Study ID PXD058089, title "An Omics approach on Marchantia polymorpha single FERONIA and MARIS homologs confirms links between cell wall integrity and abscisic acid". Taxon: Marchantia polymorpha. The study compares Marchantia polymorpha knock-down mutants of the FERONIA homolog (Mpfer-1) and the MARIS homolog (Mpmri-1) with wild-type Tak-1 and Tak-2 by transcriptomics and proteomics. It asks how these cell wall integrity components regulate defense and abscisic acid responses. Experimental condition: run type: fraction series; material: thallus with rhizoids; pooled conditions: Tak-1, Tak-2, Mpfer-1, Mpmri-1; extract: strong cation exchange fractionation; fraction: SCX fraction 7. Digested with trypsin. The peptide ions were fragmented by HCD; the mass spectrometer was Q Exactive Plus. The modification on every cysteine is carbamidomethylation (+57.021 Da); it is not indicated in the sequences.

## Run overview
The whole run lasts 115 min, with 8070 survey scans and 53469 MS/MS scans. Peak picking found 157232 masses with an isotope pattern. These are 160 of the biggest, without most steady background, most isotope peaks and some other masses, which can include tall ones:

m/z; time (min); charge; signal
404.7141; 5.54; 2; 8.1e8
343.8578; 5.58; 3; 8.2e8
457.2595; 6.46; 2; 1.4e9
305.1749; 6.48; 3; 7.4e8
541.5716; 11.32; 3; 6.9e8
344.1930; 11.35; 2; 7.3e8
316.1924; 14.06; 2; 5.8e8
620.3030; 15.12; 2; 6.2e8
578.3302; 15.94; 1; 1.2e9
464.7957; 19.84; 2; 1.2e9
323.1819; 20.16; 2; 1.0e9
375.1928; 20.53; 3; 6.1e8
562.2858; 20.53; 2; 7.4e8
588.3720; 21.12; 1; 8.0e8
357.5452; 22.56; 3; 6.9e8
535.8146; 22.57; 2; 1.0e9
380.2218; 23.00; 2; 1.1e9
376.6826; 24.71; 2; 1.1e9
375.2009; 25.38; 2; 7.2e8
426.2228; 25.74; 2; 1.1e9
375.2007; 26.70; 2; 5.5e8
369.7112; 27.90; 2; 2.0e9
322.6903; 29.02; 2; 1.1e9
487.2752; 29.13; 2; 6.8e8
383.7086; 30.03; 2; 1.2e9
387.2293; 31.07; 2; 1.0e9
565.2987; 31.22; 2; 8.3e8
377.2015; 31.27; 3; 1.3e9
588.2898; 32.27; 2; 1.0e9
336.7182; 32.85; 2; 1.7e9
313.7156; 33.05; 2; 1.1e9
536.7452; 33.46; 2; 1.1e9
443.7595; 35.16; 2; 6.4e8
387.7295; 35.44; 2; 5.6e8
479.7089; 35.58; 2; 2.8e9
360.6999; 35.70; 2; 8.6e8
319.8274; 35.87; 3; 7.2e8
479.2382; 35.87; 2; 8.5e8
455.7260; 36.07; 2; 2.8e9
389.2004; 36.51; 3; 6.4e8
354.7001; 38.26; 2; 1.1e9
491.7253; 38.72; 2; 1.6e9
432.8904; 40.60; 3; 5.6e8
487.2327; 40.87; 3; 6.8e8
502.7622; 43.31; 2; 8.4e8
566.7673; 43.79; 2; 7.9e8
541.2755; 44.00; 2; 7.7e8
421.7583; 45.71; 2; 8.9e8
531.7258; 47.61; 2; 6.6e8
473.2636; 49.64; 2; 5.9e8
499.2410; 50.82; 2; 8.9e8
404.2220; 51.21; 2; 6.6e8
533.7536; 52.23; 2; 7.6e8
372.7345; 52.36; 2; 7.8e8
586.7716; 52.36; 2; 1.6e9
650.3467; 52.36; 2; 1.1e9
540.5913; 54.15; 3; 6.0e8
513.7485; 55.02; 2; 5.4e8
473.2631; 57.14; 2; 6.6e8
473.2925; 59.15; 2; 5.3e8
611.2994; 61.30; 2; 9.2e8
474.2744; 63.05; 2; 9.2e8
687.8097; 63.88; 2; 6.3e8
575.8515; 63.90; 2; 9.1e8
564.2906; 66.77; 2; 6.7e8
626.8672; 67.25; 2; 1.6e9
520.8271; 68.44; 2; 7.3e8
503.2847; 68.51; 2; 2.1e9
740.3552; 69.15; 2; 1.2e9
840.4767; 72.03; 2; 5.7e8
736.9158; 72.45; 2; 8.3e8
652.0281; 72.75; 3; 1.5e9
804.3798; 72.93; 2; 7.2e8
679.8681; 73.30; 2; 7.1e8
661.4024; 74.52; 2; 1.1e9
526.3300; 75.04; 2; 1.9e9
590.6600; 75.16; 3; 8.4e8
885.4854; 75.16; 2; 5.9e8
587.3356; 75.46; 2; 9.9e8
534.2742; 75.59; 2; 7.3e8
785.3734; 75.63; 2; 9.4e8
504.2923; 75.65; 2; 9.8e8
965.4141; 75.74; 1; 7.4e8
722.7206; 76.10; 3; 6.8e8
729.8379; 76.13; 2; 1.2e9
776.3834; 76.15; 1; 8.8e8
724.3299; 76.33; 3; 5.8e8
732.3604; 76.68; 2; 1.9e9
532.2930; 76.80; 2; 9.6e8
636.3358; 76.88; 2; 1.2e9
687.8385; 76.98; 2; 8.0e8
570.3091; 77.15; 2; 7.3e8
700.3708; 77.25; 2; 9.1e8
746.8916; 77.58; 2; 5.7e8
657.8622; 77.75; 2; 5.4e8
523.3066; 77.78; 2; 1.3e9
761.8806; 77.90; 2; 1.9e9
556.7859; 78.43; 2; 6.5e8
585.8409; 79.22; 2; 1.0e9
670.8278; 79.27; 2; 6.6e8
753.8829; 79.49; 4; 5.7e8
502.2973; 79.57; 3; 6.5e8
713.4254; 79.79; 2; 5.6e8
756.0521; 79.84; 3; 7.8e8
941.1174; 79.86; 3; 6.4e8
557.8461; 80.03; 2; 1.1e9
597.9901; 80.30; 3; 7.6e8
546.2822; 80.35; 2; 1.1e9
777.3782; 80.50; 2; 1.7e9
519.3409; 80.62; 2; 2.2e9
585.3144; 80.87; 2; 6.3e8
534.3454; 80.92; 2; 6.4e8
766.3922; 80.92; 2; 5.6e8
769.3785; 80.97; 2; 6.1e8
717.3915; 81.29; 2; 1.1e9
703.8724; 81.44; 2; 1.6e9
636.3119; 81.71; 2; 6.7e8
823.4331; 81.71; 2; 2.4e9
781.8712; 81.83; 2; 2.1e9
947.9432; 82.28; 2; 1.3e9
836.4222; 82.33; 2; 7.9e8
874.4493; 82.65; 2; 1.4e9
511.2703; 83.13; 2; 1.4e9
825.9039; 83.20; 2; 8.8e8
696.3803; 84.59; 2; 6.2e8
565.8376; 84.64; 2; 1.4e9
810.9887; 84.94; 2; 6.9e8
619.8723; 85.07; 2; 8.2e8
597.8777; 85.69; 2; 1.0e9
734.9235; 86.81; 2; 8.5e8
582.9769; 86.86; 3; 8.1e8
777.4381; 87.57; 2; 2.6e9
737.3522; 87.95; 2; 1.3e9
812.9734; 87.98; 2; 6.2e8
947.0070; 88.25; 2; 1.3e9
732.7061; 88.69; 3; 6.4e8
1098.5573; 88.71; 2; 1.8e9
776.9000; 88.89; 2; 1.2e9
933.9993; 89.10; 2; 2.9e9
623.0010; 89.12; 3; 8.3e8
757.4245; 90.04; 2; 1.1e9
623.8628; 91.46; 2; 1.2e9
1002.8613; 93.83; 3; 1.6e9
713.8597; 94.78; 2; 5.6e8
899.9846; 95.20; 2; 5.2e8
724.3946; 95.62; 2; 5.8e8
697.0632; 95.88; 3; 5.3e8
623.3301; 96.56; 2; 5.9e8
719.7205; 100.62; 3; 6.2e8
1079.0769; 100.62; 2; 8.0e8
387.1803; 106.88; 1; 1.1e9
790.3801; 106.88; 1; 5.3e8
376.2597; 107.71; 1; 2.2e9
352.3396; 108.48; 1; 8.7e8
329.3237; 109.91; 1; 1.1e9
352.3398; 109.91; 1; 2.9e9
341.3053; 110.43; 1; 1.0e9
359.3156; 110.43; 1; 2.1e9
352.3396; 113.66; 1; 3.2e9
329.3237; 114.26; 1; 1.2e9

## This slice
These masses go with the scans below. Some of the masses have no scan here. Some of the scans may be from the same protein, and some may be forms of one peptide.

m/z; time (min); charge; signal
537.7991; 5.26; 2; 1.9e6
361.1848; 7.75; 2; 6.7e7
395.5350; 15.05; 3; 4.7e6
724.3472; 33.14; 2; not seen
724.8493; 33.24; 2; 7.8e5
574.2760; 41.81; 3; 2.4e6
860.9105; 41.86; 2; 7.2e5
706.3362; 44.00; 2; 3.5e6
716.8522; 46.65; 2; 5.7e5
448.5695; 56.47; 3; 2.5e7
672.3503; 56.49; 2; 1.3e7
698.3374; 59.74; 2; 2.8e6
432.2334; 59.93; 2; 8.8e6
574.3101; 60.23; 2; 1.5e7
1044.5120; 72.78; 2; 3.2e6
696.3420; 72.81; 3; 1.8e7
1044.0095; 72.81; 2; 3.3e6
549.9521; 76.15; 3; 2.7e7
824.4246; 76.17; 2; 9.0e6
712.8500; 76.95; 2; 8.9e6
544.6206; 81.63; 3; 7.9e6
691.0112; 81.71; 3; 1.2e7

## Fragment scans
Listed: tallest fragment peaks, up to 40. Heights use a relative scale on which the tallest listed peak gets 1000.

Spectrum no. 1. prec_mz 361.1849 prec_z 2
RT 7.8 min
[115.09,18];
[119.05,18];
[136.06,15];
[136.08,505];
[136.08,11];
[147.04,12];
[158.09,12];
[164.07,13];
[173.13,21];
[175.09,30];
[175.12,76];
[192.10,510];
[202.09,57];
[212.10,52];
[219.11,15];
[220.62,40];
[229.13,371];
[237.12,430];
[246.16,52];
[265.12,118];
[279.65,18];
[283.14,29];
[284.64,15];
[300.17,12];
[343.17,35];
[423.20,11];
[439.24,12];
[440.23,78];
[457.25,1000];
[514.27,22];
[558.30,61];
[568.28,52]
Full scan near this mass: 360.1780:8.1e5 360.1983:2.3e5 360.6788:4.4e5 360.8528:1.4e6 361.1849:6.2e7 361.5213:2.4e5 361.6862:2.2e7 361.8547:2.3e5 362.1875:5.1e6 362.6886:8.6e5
Fragment matches:
  136.08 immonium Y
  158.09 y(1)-17
  175.12 y(1)
  220.62 y(5)-17^2
  229.13 y(5)^2
  237.12 a(2)
  265.12 b(2)
  279.65 y(6)^2
  283.14 int. PAGG
  343.17 y(4)-17
  440.23 y(5)-17
  457.25 y(5)
  558.30 y(6)
Top hit: YTPAGGR, favoured

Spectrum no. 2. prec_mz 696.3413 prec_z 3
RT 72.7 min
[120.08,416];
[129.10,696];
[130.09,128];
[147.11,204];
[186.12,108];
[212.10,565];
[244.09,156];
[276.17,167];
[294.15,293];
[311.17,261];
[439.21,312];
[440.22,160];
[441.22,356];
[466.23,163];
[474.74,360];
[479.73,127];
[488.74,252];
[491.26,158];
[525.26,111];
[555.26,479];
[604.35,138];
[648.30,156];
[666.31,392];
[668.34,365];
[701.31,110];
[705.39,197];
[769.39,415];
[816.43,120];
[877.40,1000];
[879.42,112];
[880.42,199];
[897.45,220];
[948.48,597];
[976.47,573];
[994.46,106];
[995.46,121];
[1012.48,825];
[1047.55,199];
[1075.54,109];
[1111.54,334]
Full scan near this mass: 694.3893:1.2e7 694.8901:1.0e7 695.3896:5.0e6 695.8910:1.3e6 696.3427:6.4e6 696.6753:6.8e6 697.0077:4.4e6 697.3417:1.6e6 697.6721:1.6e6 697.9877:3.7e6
Fragment matches:
  120.08 immonium F
  129.10 y(1)-18
  130.09 y(1)-17
  147.11 y(1)
  212.10 int. PN
  244.09 int. DQ
  276.17 b(2)
  294.15 y(2)
  311.17 int. PNV
  439.21 b(8)^2
  440.22 y(7)-18^2
  441.22 y(3)
  479.73 b(9)-18^2
  488.74 b(9)^2
  491.26 y(4)-64
  525.26 int. PNVVD
  555.26 y(4)
  604.35 y(5)-64
  648.30 b(6)-18
  666.31 b(6)
  668.34 y(5)
  705.39 y(6)-64
  769.39 y(6)
  877.40 b(8)
  880.42 y(7)-17
  897.45 y(7)
  948.48 a(9)
  976.47 b(9)
  994.46 y(8)-18
  995.46 y(8)-17
  1012.48 y(8)
  1047.55 a(10)
  1075.54 b(10)
  1111.54 y(9)
Top hit: FKDSTSPNVVDQTLNFM(ox)K, secure

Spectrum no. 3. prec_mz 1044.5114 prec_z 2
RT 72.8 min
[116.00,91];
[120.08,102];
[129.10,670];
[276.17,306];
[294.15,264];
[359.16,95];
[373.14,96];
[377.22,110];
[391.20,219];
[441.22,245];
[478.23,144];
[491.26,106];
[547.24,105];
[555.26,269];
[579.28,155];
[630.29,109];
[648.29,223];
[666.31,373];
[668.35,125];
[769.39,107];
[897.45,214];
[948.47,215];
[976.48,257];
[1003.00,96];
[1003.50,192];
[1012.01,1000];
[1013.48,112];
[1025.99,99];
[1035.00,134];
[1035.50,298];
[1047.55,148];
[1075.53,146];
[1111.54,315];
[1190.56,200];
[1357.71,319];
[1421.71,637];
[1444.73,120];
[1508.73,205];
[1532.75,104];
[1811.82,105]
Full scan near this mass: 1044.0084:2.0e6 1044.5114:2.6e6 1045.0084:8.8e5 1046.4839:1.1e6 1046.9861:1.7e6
Fragment matches:
  120.08 immonium F
  129.10 y(1)-18
  276.17 b(2)
  294.15 y(2)
  377.22 y(3)-64
  391.20 b(3)
  441.22 y(3)
  478.23 b(4)
  491.26 y(4)-64
  555.26 y(4)
  579.28 b(5)
  648.29 b(6)-18
  666.31 b(6)
  668.35 y(5)
  769.39 y(6)
  897.45 y(7)
  948.47 a(9)
  976.48 b(9)
  1012.01 precursor-64^2
  1035.00 precursor-18^2
  1035.50 precursor-17^2
  1047.55 a(10)
  1075.53 b(10)
  1111.54 y(9)
  1190.56 b(11)
  1357.71 y(12)-64
  1421.71 y(12)
  1444.73 y(13)-64
  1508.73 y(13)
  1532.75 b(14)
Top hit: FKDSTSPNVVDQTLNFM(ox)K as its M+1 isotope, secure

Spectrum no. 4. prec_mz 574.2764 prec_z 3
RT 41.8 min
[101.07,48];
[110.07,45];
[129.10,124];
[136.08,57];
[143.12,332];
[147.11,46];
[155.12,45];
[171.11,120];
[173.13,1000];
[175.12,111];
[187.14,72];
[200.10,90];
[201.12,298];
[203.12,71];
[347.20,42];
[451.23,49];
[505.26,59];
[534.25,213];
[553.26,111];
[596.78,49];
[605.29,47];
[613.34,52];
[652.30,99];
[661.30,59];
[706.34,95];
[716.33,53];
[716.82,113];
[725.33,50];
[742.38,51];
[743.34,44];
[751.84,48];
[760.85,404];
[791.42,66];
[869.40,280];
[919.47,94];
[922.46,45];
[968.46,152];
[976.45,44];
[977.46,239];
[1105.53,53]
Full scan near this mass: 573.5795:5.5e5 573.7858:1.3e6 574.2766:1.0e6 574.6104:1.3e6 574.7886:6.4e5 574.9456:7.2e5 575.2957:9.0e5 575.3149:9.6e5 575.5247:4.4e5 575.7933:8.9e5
Fragment matches:
  101.07 immonium Q
  110.07 immonium H
  136.08 immonium Y
  173.13 a(2)
  175.12 y(1)
  200.10 int. AQ
  201.12 b(2)
  347.20 y(3)
  596.78 y(10)^2
  605.29 y(5)
  652.30 y(11)-18^2
  661.30 y(11)^2
  706.34 y(6)
  716.33 y(12)-18^2
  716.82 y(12)-17^2
  725.33 y(12)^2
  751.84 y(13)-18^2
  760.85 y(13)^2
  869.40 y(7)
  968.46 y(8)
  1105.53 y(9)
Top hit: SLAQESHVYTEETAR, secure

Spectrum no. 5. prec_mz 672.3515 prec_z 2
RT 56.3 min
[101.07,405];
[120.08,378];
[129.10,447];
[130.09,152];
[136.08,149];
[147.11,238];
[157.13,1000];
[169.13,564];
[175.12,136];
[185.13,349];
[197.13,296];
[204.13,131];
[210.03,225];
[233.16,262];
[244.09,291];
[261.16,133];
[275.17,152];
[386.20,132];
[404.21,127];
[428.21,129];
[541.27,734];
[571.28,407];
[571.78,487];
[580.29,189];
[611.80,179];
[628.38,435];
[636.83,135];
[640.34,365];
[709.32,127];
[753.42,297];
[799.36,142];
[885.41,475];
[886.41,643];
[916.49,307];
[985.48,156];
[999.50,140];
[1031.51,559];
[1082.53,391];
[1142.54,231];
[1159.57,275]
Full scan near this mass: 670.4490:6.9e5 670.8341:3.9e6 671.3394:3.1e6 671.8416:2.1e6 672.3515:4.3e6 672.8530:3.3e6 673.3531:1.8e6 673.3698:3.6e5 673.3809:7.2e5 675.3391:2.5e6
Fragment matches:
  101.07 immonium Q
  129.10 y(1)-18
  130.09 y(1)-17
  136.08 immonium Y
  147.11 y(1)
  157.13 a(2)
  185.13 b(2)
  244.09 int. QD
  275.17 y(2)
  386.20 y(3)-18
  404.21 y(3)
  428.21 b(4)
  541.27 y(4)
  571.28 y(9)-18^2
  571.78 y(9)-17^2
  580.29 y(9)^2
  636.83 y(10)^2
  640.34 y(5)
  753.42 y(6)
  916.49 y(7)
  1031.51 y(8)
  1142.54 y(9)-17
  1159.57 y(9)
Top hit: ALQDYLVHEQK, secure

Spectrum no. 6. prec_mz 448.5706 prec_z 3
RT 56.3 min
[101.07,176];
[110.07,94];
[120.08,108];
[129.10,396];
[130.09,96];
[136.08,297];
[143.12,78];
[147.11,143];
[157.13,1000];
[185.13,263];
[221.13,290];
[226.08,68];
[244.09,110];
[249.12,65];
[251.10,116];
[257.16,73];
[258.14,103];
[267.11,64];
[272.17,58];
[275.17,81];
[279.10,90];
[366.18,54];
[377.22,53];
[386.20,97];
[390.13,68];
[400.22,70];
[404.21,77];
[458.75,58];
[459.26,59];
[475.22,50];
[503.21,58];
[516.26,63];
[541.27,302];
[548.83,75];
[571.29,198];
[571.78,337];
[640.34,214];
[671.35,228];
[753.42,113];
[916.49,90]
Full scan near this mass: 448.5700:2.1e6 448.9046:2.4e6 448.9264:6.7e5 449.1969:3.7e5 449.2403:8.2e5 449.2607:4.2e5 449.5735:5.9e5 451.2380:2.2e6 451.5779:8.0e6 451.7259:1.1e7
Same neutral mass as scan 5, at another charge and at about the same time. The peaks in common include that scan's b(2), y(1), y(2), y(3), y(4), y(5), y(6) and y(7).
Fragment matches:
  101.07 immonium Q
  110.07 immonium H
  129.10 y(1)-18
  130.09 y(1)-17
  136.08 immonium Y
  147.11 y(1)
  157.13 a(2)
  185.13 b(2)
  244.09 int. QD
  251.10 int. DY-28
  257.16 y(2)-18
  258.14 y(2)-17
  267.11 int. HE
  275.17 y(2)
  279.10 int. DY
  366.18 int. VHE
  377.22 y(6)^2
  386.20 y(3)-18
  404.21 y(3)
  458.75 y(7)^2
  516.26 y(8)^2
  541.27 y(4)
  571.29 y(9)-18^2
  571.78 y(9)-17^2
  640.34 y(5)
  753.42 y(6)
  916.49 y(7)
Top hit: ALQDYLVHEQK, secure

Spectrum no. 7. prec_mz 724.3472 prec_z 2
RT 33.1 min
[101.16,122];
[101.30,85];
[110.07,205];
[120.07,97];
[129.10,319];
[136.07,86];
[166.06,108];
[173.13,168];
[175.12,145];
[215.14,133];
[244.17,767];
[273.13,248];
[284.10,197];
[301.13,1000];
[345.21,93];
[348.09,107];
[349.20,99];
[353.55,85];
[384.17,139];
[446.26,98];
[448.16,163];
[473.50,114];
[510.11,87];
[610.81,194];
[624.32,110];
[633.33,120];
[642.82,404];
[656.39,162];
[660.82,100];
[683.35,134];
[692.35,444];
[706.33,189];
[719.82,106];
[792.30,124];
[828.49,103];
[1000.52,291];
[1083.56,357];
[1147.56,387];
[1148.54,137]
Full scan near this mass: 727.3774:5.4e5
Fragment matches:
  110.07 immonium H
  129.10 y(1)-18
  136.07 immonium Y
  215.14 int. IT
  244.17 y(2)
  273.13 a(2)
  301.13 b(2)
  345.21 y(3)
  384.17 b(3)-64
  446.26 y(4)
  448.16 b(3)
  610.81 y(12)-64^2
  642.82 y(12)^2
  656.39 y(6)
  692.35 precursor-64^2
  792.30 b(7)
  828.49 y(8)
  1000.52 y(10)
  1083.56 y(11)-64
  1147.56 y(11)
Top hit: YHM(ox)GDTAPITTPK, secure

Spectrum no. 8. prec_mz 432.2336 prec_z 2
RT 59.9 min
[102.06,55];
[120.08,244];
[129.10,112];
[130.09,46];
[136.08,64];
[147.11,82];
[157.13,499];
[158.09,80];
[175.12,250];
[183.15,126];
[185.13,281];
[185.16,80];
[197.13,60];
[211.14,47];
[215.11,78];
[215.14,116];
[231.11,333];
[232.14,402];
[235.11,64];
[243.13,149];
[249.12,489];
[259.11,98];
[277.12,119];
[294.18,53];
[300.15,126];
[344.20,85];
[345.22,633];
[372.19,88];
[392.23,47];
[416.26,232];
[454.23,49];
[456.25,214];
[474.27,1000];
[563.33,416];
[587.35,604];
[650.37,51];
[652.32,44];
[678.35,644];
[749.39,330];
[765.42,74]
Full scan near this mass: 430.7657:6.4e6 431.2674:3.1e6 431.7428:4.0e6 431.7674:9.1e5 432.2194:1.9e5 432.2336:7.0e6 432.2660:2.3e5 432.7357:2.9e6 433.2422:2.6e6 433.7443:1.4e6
Fragment matches:
  102.06 a(1)
  120.08 immonium F
  158.09 y(1)-17
  175.12 y(1)
  215.11 y(2)-17
  215.14 int. IE-28
  232.14 y(2)
  243.13 int. IE
  249.12 a(2)
  259.11 b(2)-18
  277.12 b(2)
  294.18 y(5)^2
  300.15 int. EIG
  345.22 y(3)
  372.19 b(3)-18
  456.25 y(4)-18
  474.27 y(4)
  587.35 y(5)
Top hit: EFIEIGR, secure

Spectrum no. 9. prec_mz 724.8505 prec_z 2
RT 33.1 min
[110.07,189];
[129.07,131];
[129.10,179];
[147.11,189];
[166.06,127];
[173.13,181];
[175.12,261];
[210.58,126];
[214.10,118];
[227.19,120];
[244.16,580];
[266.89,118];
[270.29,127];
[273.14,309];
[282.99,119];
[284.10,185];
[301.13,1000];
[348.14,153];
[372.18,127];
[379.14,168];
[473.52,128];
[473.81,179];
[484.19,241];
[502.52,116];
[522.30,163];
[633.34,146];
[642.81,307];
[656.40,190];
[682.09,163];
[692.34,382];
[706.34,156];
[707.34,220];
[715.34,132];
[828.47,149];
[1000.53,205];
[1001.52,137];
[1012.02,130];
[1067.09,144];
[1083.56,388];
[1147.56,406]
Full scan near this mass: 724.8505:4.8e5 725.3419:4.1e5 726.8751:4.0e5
Fragment matches:
  110.07 immonium H
  129.10 y(1)-18
  147.11 y(1)
  244.16 y(2)
  273.14 a(2)
  301.13 b(2)
  642.81 y(12)^2
  656.40 y(6)
  692.34 precursor-64^2
  715.34 precursor-18^2
  828.47 y(8)
  1000.53 y(10)
  1147.56 y(11)
Top hit: YHM(ox)GDTAPITTPK as its M+1 isotope, secure

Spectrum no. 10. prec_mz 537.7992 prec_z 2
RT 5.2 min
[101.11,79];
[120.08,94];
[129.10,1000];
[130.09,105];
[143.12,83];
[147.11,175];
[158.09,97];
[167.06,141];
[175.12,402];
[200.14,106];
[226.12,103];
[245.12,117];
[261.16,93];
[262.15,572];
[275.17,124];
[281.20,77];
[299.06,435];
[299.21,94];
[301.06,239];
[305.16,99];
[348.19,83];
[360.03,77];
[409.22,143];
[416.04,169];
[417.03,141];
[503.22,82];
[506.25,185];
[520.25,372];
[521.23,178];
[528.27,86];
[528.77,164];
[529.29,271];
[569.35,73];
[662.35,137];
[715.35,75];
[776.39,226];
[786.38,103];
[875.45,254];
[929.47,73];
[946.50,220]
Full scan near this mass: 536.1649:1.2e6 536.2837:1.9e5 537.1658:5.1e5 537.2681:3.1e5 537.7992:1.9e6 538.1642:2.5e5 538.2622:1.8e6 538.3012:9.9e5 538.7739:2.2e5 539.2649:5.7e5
Fragment matches:
  101.11 a(1)
  129.10 y(1)-18
  130.09 y(1)-17
  147.11 y(1)
  200.14 b(2)
  261.16 y(2)
  281.20 b(3)-18
  299.21 b(3)
  348.19 y(3)
  506.25 y(5)
  529.29 precursor-17^2
  569.35 b(6)
  662.35 y(7)
  776.39 y(8)
  875.45 y(9)
  929.47 y(10)-17
  946.50 y(10)
Top hit: KAVNGVSASNK, secure

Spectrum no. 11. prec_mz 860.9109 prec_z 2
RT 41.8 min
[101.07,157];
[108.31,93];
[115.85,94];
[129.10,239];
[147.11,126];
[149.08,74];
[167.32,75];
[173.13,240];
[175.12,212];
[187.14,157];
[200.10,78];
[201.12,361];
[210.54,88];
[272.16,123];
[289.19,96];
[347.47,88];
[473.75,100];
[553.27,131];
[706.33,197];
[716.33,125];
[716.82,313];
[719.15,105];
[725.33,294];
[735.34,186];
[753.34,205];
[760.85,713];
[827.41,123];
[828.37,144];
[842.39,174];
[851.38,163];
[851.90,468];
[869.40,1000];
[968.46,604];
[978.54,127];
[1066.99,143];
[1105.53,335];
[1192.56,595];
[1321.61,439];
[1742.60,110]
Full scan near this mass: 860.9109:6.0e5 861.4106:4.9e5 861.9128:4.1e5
The same neutral mass as scan 4, at another charge and at about the same time. Recurring here: scan 4's b(2), y(1), y(6), y(7), y(8), y(9), y(12)^2 and y(13)^2.
Fragment matches:
  101.07 immonium Q
  173.13 a(2)
  175.12 y(1)
  200.10 int. AQ
  201.12 b(2)
  272.16 b(3)
  553.27 y(9)^2
  706.33 y(6)
  716.33 y(12)-18^2
  716.82 y(12)-17^2
  725.33 y(12)^2
  735.34 b(7)-18
  760.85 y(13)^2
  851.90 precursor-18^2
  869.40 y(7)
  968.46 y(8)
  1105.53 y(9)
  1192.56 y(10)
  1321.61 y(11)
Top hit: SLAQESHVYTEETAR, secure

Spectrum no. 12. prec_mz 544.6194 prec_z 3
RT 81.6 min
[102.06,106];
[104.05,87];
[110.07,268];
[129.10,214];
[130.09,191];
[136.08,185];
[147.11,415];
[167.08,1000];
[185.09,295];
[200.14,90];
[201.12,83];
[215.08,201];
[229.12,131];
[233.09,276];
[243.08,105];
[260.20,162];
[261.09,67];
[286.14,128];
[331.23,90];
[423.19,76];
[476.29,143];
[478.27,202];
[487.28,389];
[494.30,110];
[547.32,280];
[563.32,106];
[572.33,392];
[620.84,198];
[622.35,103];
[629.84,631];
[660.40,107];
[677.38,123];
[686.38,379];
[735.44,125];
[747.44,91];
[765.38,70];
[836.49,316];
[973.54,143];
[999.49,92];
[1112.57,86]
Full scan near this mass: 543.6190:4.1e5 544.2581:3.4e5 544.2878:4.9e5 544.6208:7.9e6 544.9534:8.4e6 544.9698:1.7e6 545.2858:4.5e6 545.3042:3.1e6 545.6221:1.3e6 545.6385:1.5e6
Fragment matches:
  102.06 a(1)
  104.05 immonium M
  110.07 immonium H
  129.10 y(1)-18
  130.09 y(1)-17
  136.08 immonium Y
  147.11 y(1)
  201.12 int. LD-28
  229.12 int. LD
  233.09 a(2)
  243.08 b(2)-18
  260.20 y(2)
  261.09 b(2)
  286.14 int. LDG
  331.23 y(3)
  478.27 y(8)-18^2
  487.28 y(8)^2
  494.30 y(4)
  563.32 y(10)-18^2
  572.33 y(10)^2
  620.84 y(11)-18^2
  622.35 y(5)
  629.84 y(11)^2
  677.38 y(12)-18^2
  686.38 y(12)^2
  735.44 y(6)
  836.49 y(7)
  973.54 y(8)
Top hit: EMLDGLHTLQYAIK, secure
Further peaks fit a co-eluting peptide: QQLQSISTSLASLTR, 3+, precursor 544.97. Ions: y(4) 476.29, y(5) 547.32, y(6) 660.40, y(7) 747.44

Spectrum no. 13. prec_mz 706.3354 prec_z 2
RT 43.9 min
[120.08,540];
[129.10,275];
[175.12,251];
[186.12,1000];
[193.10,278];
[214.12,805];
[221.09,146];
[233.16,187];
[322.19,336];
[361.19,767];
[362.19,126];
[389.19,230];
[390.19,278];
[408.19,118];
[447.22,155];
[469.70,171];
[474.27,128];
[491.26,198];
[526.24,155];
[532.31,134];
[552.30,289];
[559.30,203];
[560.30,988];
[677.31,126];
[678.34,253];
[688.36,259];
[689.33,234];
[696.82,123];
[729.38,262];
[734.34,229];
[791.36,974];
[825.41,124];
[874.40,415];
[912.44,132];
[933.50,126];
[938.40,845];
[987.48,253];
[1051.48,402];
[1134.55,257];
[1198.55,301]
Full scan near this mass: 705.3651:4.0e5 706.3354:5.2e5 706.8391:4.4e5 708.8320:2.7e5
Fragment matches:
  120.08 immonium F
  175.12 y(1)
  186.12 a(2)
  214.12 b(2)
  361.19 b(3)
  408.19 int. FIM(ox)
  469.70 y(10)^2
  474.27 b(4)
  491.26 y(5)
  526.24 y(11)^2
  677.31 y(7)
  734.34 y(8)
  791.36 y(9)
  874.40 y(10)-64
  938.40 y(10)
  987.48 y(11)-64
  1051.48 y(11)
  1134.55 y(12)-64
  1198.55 y(12)
Top hit: NVFIM(ox)GGGEGSTAR, secure

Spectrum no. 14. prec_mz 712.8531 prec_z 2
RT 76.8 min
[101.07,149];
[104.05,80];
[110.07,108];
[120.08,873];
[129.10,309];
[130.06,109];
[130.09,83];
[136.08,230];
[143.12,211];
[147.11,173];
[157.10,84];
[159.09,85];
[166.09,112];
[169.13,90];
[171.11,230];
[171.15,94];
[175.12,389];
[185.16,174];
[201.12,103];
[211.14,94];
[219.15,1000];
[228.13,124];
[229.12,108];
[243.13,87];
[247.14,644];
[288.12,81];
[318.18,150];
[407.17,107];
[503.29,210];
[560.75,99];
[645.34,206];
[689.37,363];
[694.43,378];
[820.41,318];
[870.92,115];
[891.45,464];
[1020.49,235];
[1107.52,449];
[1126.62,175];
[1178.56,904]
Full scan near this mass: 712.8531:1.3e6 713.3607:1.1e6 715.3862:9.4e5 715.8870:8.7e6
Fragment matches:
  101.07 immonium Q
  104.05 immonium M
  120.08 immonium F
  143.12 int. VA-28
  159.09 immonium W
  171.11 int. VA
  175.12 y(1)
  219.15 a(2)
  228.13 int. QV
  247.14 b(2)
  288.12 int. ASE
  318.18 b(3)
  503.29 y(4)
  689.37 y(5)
  820.41 y(6)
  891.45 y(7)
  1020.49 y(8)
  1107.52 y(9)
  1178.56 y(10)
Top hit: FVASEAMWTQVR, secure

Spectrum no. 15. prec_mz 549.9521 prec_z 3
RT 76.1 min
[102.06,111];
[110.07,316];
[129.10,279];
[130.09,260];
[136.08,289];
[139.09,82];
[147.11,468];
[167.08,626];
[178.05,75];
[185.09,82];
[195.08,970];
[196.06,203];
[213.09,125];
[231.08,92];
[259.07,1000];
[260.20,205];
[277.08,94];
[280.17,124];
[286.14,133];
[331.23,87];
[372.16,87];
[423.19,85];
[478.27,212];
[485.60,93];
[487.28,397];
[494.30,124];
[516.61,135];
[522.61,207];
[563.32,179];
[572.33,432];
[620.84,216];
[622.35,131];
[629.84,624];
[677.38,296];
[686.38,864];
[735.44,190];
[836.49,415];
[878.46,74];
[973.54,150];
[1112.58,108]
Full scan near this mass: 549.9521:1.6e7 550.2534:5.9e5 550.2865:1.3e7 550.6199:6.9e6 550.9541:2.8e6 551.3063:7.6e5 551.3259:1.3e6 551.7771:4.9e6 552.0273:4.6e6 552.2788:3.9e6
Against scan 12, the neutral mass is about 16.00 Da heavier. The peaks in common include scan 12's y(5), y(6), y(7), y(8), y(8)^2, y(10)^2, y(11)^2 and y(12)^2. Moved by the same mass: that scan's b(2) to 277.08.
Fragment matches:
  102.06 a(1)
  110.07 immonium H
  129.10 y(1)-18
  130.09 y(1)-17
  136.08 immonium Y
  147.11 y(1)
  213.09 b(2)-64
  259.07 b(2)-18
  260.20 y(2)
  277.08 b(2)
  286.14 int. LDG
  331.23 y(3)
  372.16 b(3)-18
  423.19 int. DGLH
  478.27 y(8)-18^2
  487.28 y(8)^2
  494.30 y(4)
  563.32 y(10)-18^2
  572.33 y(10)^2
  620.84 y(11)-18^2
  622.35 y(5)
  629.84 y(11)^2
  677.38 y(12)-18^2
  686.38 y(12)^2
  735.44 y(6)
  836.49 y(7)
  973.54 y(8)
Top hit: EM(ox)LDGLHTLQYAIK, secure

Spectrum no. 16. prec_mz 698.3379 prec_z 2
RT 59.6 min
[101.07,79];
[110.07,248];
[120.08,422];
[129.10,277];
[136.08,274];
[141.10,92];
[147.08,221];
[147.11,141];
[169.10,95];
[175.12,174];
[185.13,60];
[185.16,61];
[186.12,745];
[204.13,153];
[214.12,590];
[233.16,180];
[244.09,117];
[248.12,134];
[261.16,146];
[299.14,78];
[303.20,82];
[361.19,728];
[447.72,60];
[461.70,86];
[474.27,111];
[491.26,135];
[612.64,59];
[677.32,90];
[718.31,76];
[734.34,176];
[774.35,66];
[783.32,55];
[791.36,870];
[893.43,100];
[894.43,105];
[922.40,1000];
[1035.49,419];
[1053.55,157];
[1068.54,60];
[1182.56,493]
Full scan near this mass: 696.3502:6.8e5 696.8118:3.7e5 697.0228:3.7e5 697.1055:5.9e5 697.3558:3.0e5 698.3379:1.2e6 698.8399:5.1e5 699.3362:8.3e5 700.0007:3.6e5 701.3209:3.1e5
Against scan 13, the neutral mass is about 16.00 Da lighter. Recurring here: that scan's b(2), b(3), b(4), y(1), y(5), y(7), y(8) and y(9). Shifted by that mass, divided by the ion's charge: scan 13's y(10) to 922.40, y(10)^2 to 461.70, y(11) to 1035.49, y(12) to 1182.56.
Fragment matches:
  120.08 immonium F
  175.12 y(1)
  186.12 a(2)
  214.12 b(2)
  233.16 int. FI-28
  244.09 int. GGE
  261.16 int. FI
  361.19 b(3)
  461.70 y(10)^2
  474.27 b(4)
  491.26 y(5)
  677.32 y(7)
  734.34 y(8)
  791.36 y(9)
  922.40 y(10)
  1035.49 y(11)
  1182.56 y(12)
Top hit: NVFIMGGGEGSTAR, secure

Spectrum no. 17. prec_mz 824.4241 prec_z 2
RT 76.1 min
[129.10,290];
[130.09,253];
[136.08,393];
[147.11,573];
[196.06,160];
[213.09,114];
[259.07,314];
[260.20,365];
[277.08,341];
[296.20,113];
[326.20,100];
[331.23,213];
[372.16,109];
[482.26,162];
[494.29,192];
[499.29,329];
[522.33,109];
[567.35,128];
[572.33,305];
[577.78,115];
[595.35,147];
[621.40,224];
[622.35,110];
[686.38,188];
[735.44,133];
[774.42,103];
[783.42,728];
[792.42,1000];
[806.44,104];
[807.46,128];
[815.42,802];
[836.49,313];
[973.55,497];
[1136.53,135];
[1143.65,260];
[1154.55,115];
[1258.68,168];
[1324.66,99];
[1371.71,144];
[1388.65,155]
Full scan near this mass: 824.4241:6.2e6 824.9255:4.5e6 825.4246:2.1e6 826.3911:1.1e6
The same neutral mass as scan 15, at another charge and at about the same time. Recurring here: scan 15's y(3), y(4), y(5), y(6), y(7), y(8), y(10)^2 and y(12)^2.
Fragment matches:
  129.10 y(1)-18
  130.09 y(1)-17
  136.08 immonium Y
  147.11 y(1)
  213.09 b(2)-64
  259.07 b(2)-18
  260.20 y(2)
  277.08 b(2)
  331.23 y(3)
  372.16 b(3)-18
  494.29 y(4)
  572.33 y(10)^2
  577.78 b(10)^2
  622.35 y(5)
  686.38 y(12)^2
  735.44 y(6)
  792.42 precursor-64^2
  815.42 precursor-18^2
  836.49 y(7)
  973.55 y(8)
  1136.53 b(10)-18
  1143.65 y(10)
  1154.55 b(10)
  1258.68 y(11)
  1324.66 b(12)-64
  1388.65 b(12)
Top hit: EM(ox)LDGLHTLQYAIK, secure

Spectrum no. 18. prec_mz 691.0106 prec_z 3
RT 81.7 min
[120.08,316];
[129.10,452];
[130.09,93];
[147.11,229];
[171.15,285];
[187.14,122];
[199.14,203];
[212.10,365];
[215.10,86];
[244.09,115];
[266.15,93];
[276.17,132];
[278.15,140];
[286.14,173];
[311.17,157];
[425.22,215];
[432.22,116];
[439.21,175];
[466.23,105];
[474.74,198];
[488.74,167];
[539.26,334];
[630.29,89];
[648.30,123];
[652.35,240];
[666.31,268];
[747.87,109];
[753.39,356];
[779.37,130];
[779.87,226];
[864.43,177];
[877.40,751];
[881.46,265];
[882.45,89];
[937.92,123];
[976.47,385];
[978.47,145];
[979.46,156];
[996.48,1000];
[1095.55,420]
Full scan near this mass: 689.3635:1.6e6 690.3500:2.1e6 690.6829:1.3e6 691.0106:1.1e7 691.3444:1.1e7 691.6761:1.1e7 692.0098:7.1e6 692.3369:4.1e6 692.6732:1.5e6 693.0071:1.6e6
Relative to scan 2, the neutral mass is about 15.99 Da lighter. Recurring here: that scan's b(2), b(6), b(8), b(8)^2, b(9), b(9)^2 and y(1). Moved by the same mass: scan 2's y(2) to 278.15, y(3) to 425.22, y(4) to 539.26, y(5) to 652.35, y(6) to 753.39.
Fragment matches:
  120.08 immonium F
  129.10 y(1)-18
  130.09 y(1)-17
  147.11 y(1)
  171.15 int. VV-28
  199.14 int. VV
  212.10 int. PN
  215.10 int. VD
  244.09 int. DQ
  276.17 b(2)
  278.15 y(2)
  286.14 int. TSP
  311.17 int. PNV
  425.22 y(3)
  432.22 y(7)-18^2
  439.21 b(8)^2
  488.74 b(9)^2
  539.26 y(4)
  648.30 b(6)-18
  652.35 y(5)
  666.31 b(6)
  753.39 y(6)
  864.43 y(7)-17
  877.40 b(8)
  881.46 y(7)
  976.47 b(9)
  978.47 y(8)-18
  979.46 y(8)-17
  996.48 y(8)
  1095.55 y(9)
Top hit: FKDSTSPNVVDQTLNFMK, secure

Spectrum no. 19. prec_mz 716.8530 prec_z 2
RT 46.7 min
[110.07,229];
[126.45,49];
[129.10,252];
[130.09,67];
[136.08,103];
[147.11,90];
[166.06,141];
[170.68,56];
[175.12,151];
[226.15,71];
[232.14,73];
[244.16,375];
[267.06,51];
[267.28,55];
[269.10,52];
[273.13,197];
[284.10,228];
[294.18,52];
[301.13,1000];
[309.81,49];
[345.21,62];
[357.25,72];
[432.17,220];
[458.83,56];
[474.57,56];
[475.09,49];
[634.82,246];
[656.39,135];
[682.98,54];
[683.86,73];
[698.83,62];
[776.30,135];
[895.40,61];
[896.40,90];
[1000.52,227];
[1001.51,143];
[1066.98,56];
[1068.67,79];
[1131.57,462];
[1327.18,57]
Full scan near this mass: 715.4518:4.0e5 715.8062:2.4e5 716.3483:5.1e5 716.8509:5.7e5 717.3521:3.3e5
Fragment matches:
  110.07 immonium H
  129.10 y(1)-18
  130.09 y(1)-17
  136.08 immonium Y
  147.11 y(1)
  226.15 y(2)-18
  244.16 y(2)
  269.10 int. HM
  273.13 a(2)
  301.13 b(2)
  345.21 y(3)
  432.17 b(3)
  634.82 y(12)^2
  656.39 y(6)
  776.30 b(7)
  1000.52 y(10)
  1131.57 y(11)
Top hit: YHMGDTAPITTPK as its M+1 isotope, secure

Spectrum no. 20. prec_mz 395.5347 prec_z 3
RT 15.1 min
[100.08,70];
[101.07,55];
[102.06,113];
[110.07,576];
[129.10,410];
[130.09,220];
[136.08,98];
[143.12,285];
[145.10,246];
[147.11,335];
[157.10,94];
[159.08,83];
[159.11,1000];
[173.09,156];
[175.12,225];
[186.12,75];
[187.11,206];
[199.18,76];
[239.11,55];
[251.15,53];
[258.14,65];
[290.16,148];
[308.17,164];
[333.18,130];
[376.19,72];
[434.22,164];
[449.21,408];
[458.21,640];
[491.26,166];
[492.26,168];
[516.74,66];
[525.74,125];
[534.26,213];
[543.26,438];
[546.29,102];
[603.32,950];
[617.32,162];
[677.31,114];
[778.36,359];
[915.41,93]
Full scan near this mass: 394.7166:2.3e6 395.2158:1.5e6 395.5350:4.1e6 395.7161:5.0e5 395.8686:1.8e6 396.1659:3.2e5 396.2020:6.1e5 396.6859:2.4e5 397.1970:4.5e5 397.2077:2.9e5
Fragment matches:
  102.06 immonium E
  110.07 immonium H
  129.10 a(2)
  130.09 y(1)-17
  147.11 y(1)
  157.10 b(2)
  159.08 int. TG
  239.11 int. HT
  251.15 int. IH
  258.14 y(2)-18
  308.17 int. GIH
  333.18 y(3)
  376.19 b(7)^2
  434.22 y(4)
  449.21 y(8)-18^2
  458.21 y(8)^2
  534.26 y(10)-18^2
  543.26 y(10)^2
  677.31 y(6)
  778.36 y(7)
  915.41 y(8)
Top hit: VGIHTNETGEK, secure

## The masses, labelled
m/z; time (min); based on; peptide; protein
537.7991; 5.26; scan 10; KAVNGVSASNK; thermospermine synthase (A0A176W456)
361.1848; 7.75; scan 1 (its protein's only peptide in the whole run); YTPAGGR (uncertain); Uncharacterized protein (A0A176W4D9), if the peptide is right (rests on one peptide)
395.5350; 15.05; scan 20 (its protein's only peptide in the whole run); VGIHTNETGEK; DUF1279 domain-containing protein (A0A176WH01) (rests on one peptide)
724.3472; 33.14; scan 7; YHM(ox)GDTAPITTPK; thermospermine synthase (A0A176W456)
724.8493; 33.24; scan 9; YHM(ox)GDTAPITTPK as its M+1 isotope; thermospermine synthase (A0A176W456)
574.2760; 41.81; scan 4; SLAQESHVYTEETAR; thermospermine synthase (A0A176W456)
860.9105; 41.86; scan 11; SLAQESHVYTEETAR; thermospermine synthase (A0A176W456)
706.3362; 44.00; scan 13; NVFIM(ox)GGGEGSTAR; thermospermine synthase (A0A176W456)
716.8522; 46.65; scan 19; YHMGDTAPITTPK as its M+1 isotope; thermospermine synthase (A0A176W456)
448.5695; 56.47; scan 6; ALQDYLVHEQK; Stress-response A/B barrel domain-containing protein (A0AAF6BG40)
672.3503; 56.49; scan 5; ALQDYLVHEQK; Stress-response A/B barrel domain-containing protein (A0AAF6BG40)
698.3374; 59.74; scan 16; NVFIMGGGEGSTAR; thermospermine synthase (A0A176W456)
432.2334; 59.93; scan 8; EFIEIGR; Eukaryotic translation initiation factor 5B (A0A176VVP8)
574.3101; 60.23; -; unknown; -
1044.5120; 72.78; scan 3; FKDSTSPNVVDQTLNFM(ox)K as its M+1 isotope; Stress-response A/B barrel domain-containing protein (A0AAF6BG40)
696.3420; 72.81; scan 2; FKDSTSPNVVDQTLNFM(ox)K; Stress-response A/B barrel domain-containing protein (A0AAF6BG40)
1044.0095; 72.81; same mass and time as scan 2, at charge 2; FKDSTSPNVVDQTLNFM(ox)K; Stress-response A/B barrel domain-containing protein (A0AAF6BG40)
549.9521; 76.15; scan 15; EM(ox)LDGLHTLQYAIK; Stress-response A/B barrel domain-containing protein (A0AAF6BG40)
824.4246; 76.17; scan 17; EM(ox)LDGLHTLQYAIK; Stress-response A/B barrel domain-containing protein (A0AAF6BG40)
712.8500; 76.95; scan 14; FVASEAMWTQVR; Stress-response A/B barrel domain-containing protein (A0AAF6BG40)
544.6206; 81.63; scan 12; EMLDGLHTLQYAIK; Stress-response A/B barrel domain-containing protein (A0AAF6BG40)
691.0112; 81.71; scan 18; FKDSTSPNVVDQTLNFMK; Stress-response A/B barrel domain-containing protein (A0AAF6BG40)

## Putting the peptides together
- Scans 2, 3, 5, 6, 12, 14, 15, 17 and 18: 4 peptides of Stress-response A/B barrel domain-containing protein (Mp_5g08060, A0AAF6BG40). These scans cover residues 42-55, 86-96, 149-166 and 213-224 of its 245 residues.
- Scans 4, 7, 9, 10, 11, 13, 16 and 19: 4 peptides of thermospermine synthase (AXG93_2167s1080, A0A176W456). These scans cover residues 31-43, 53-63, 141-154 and 346-360 of its 372 residues.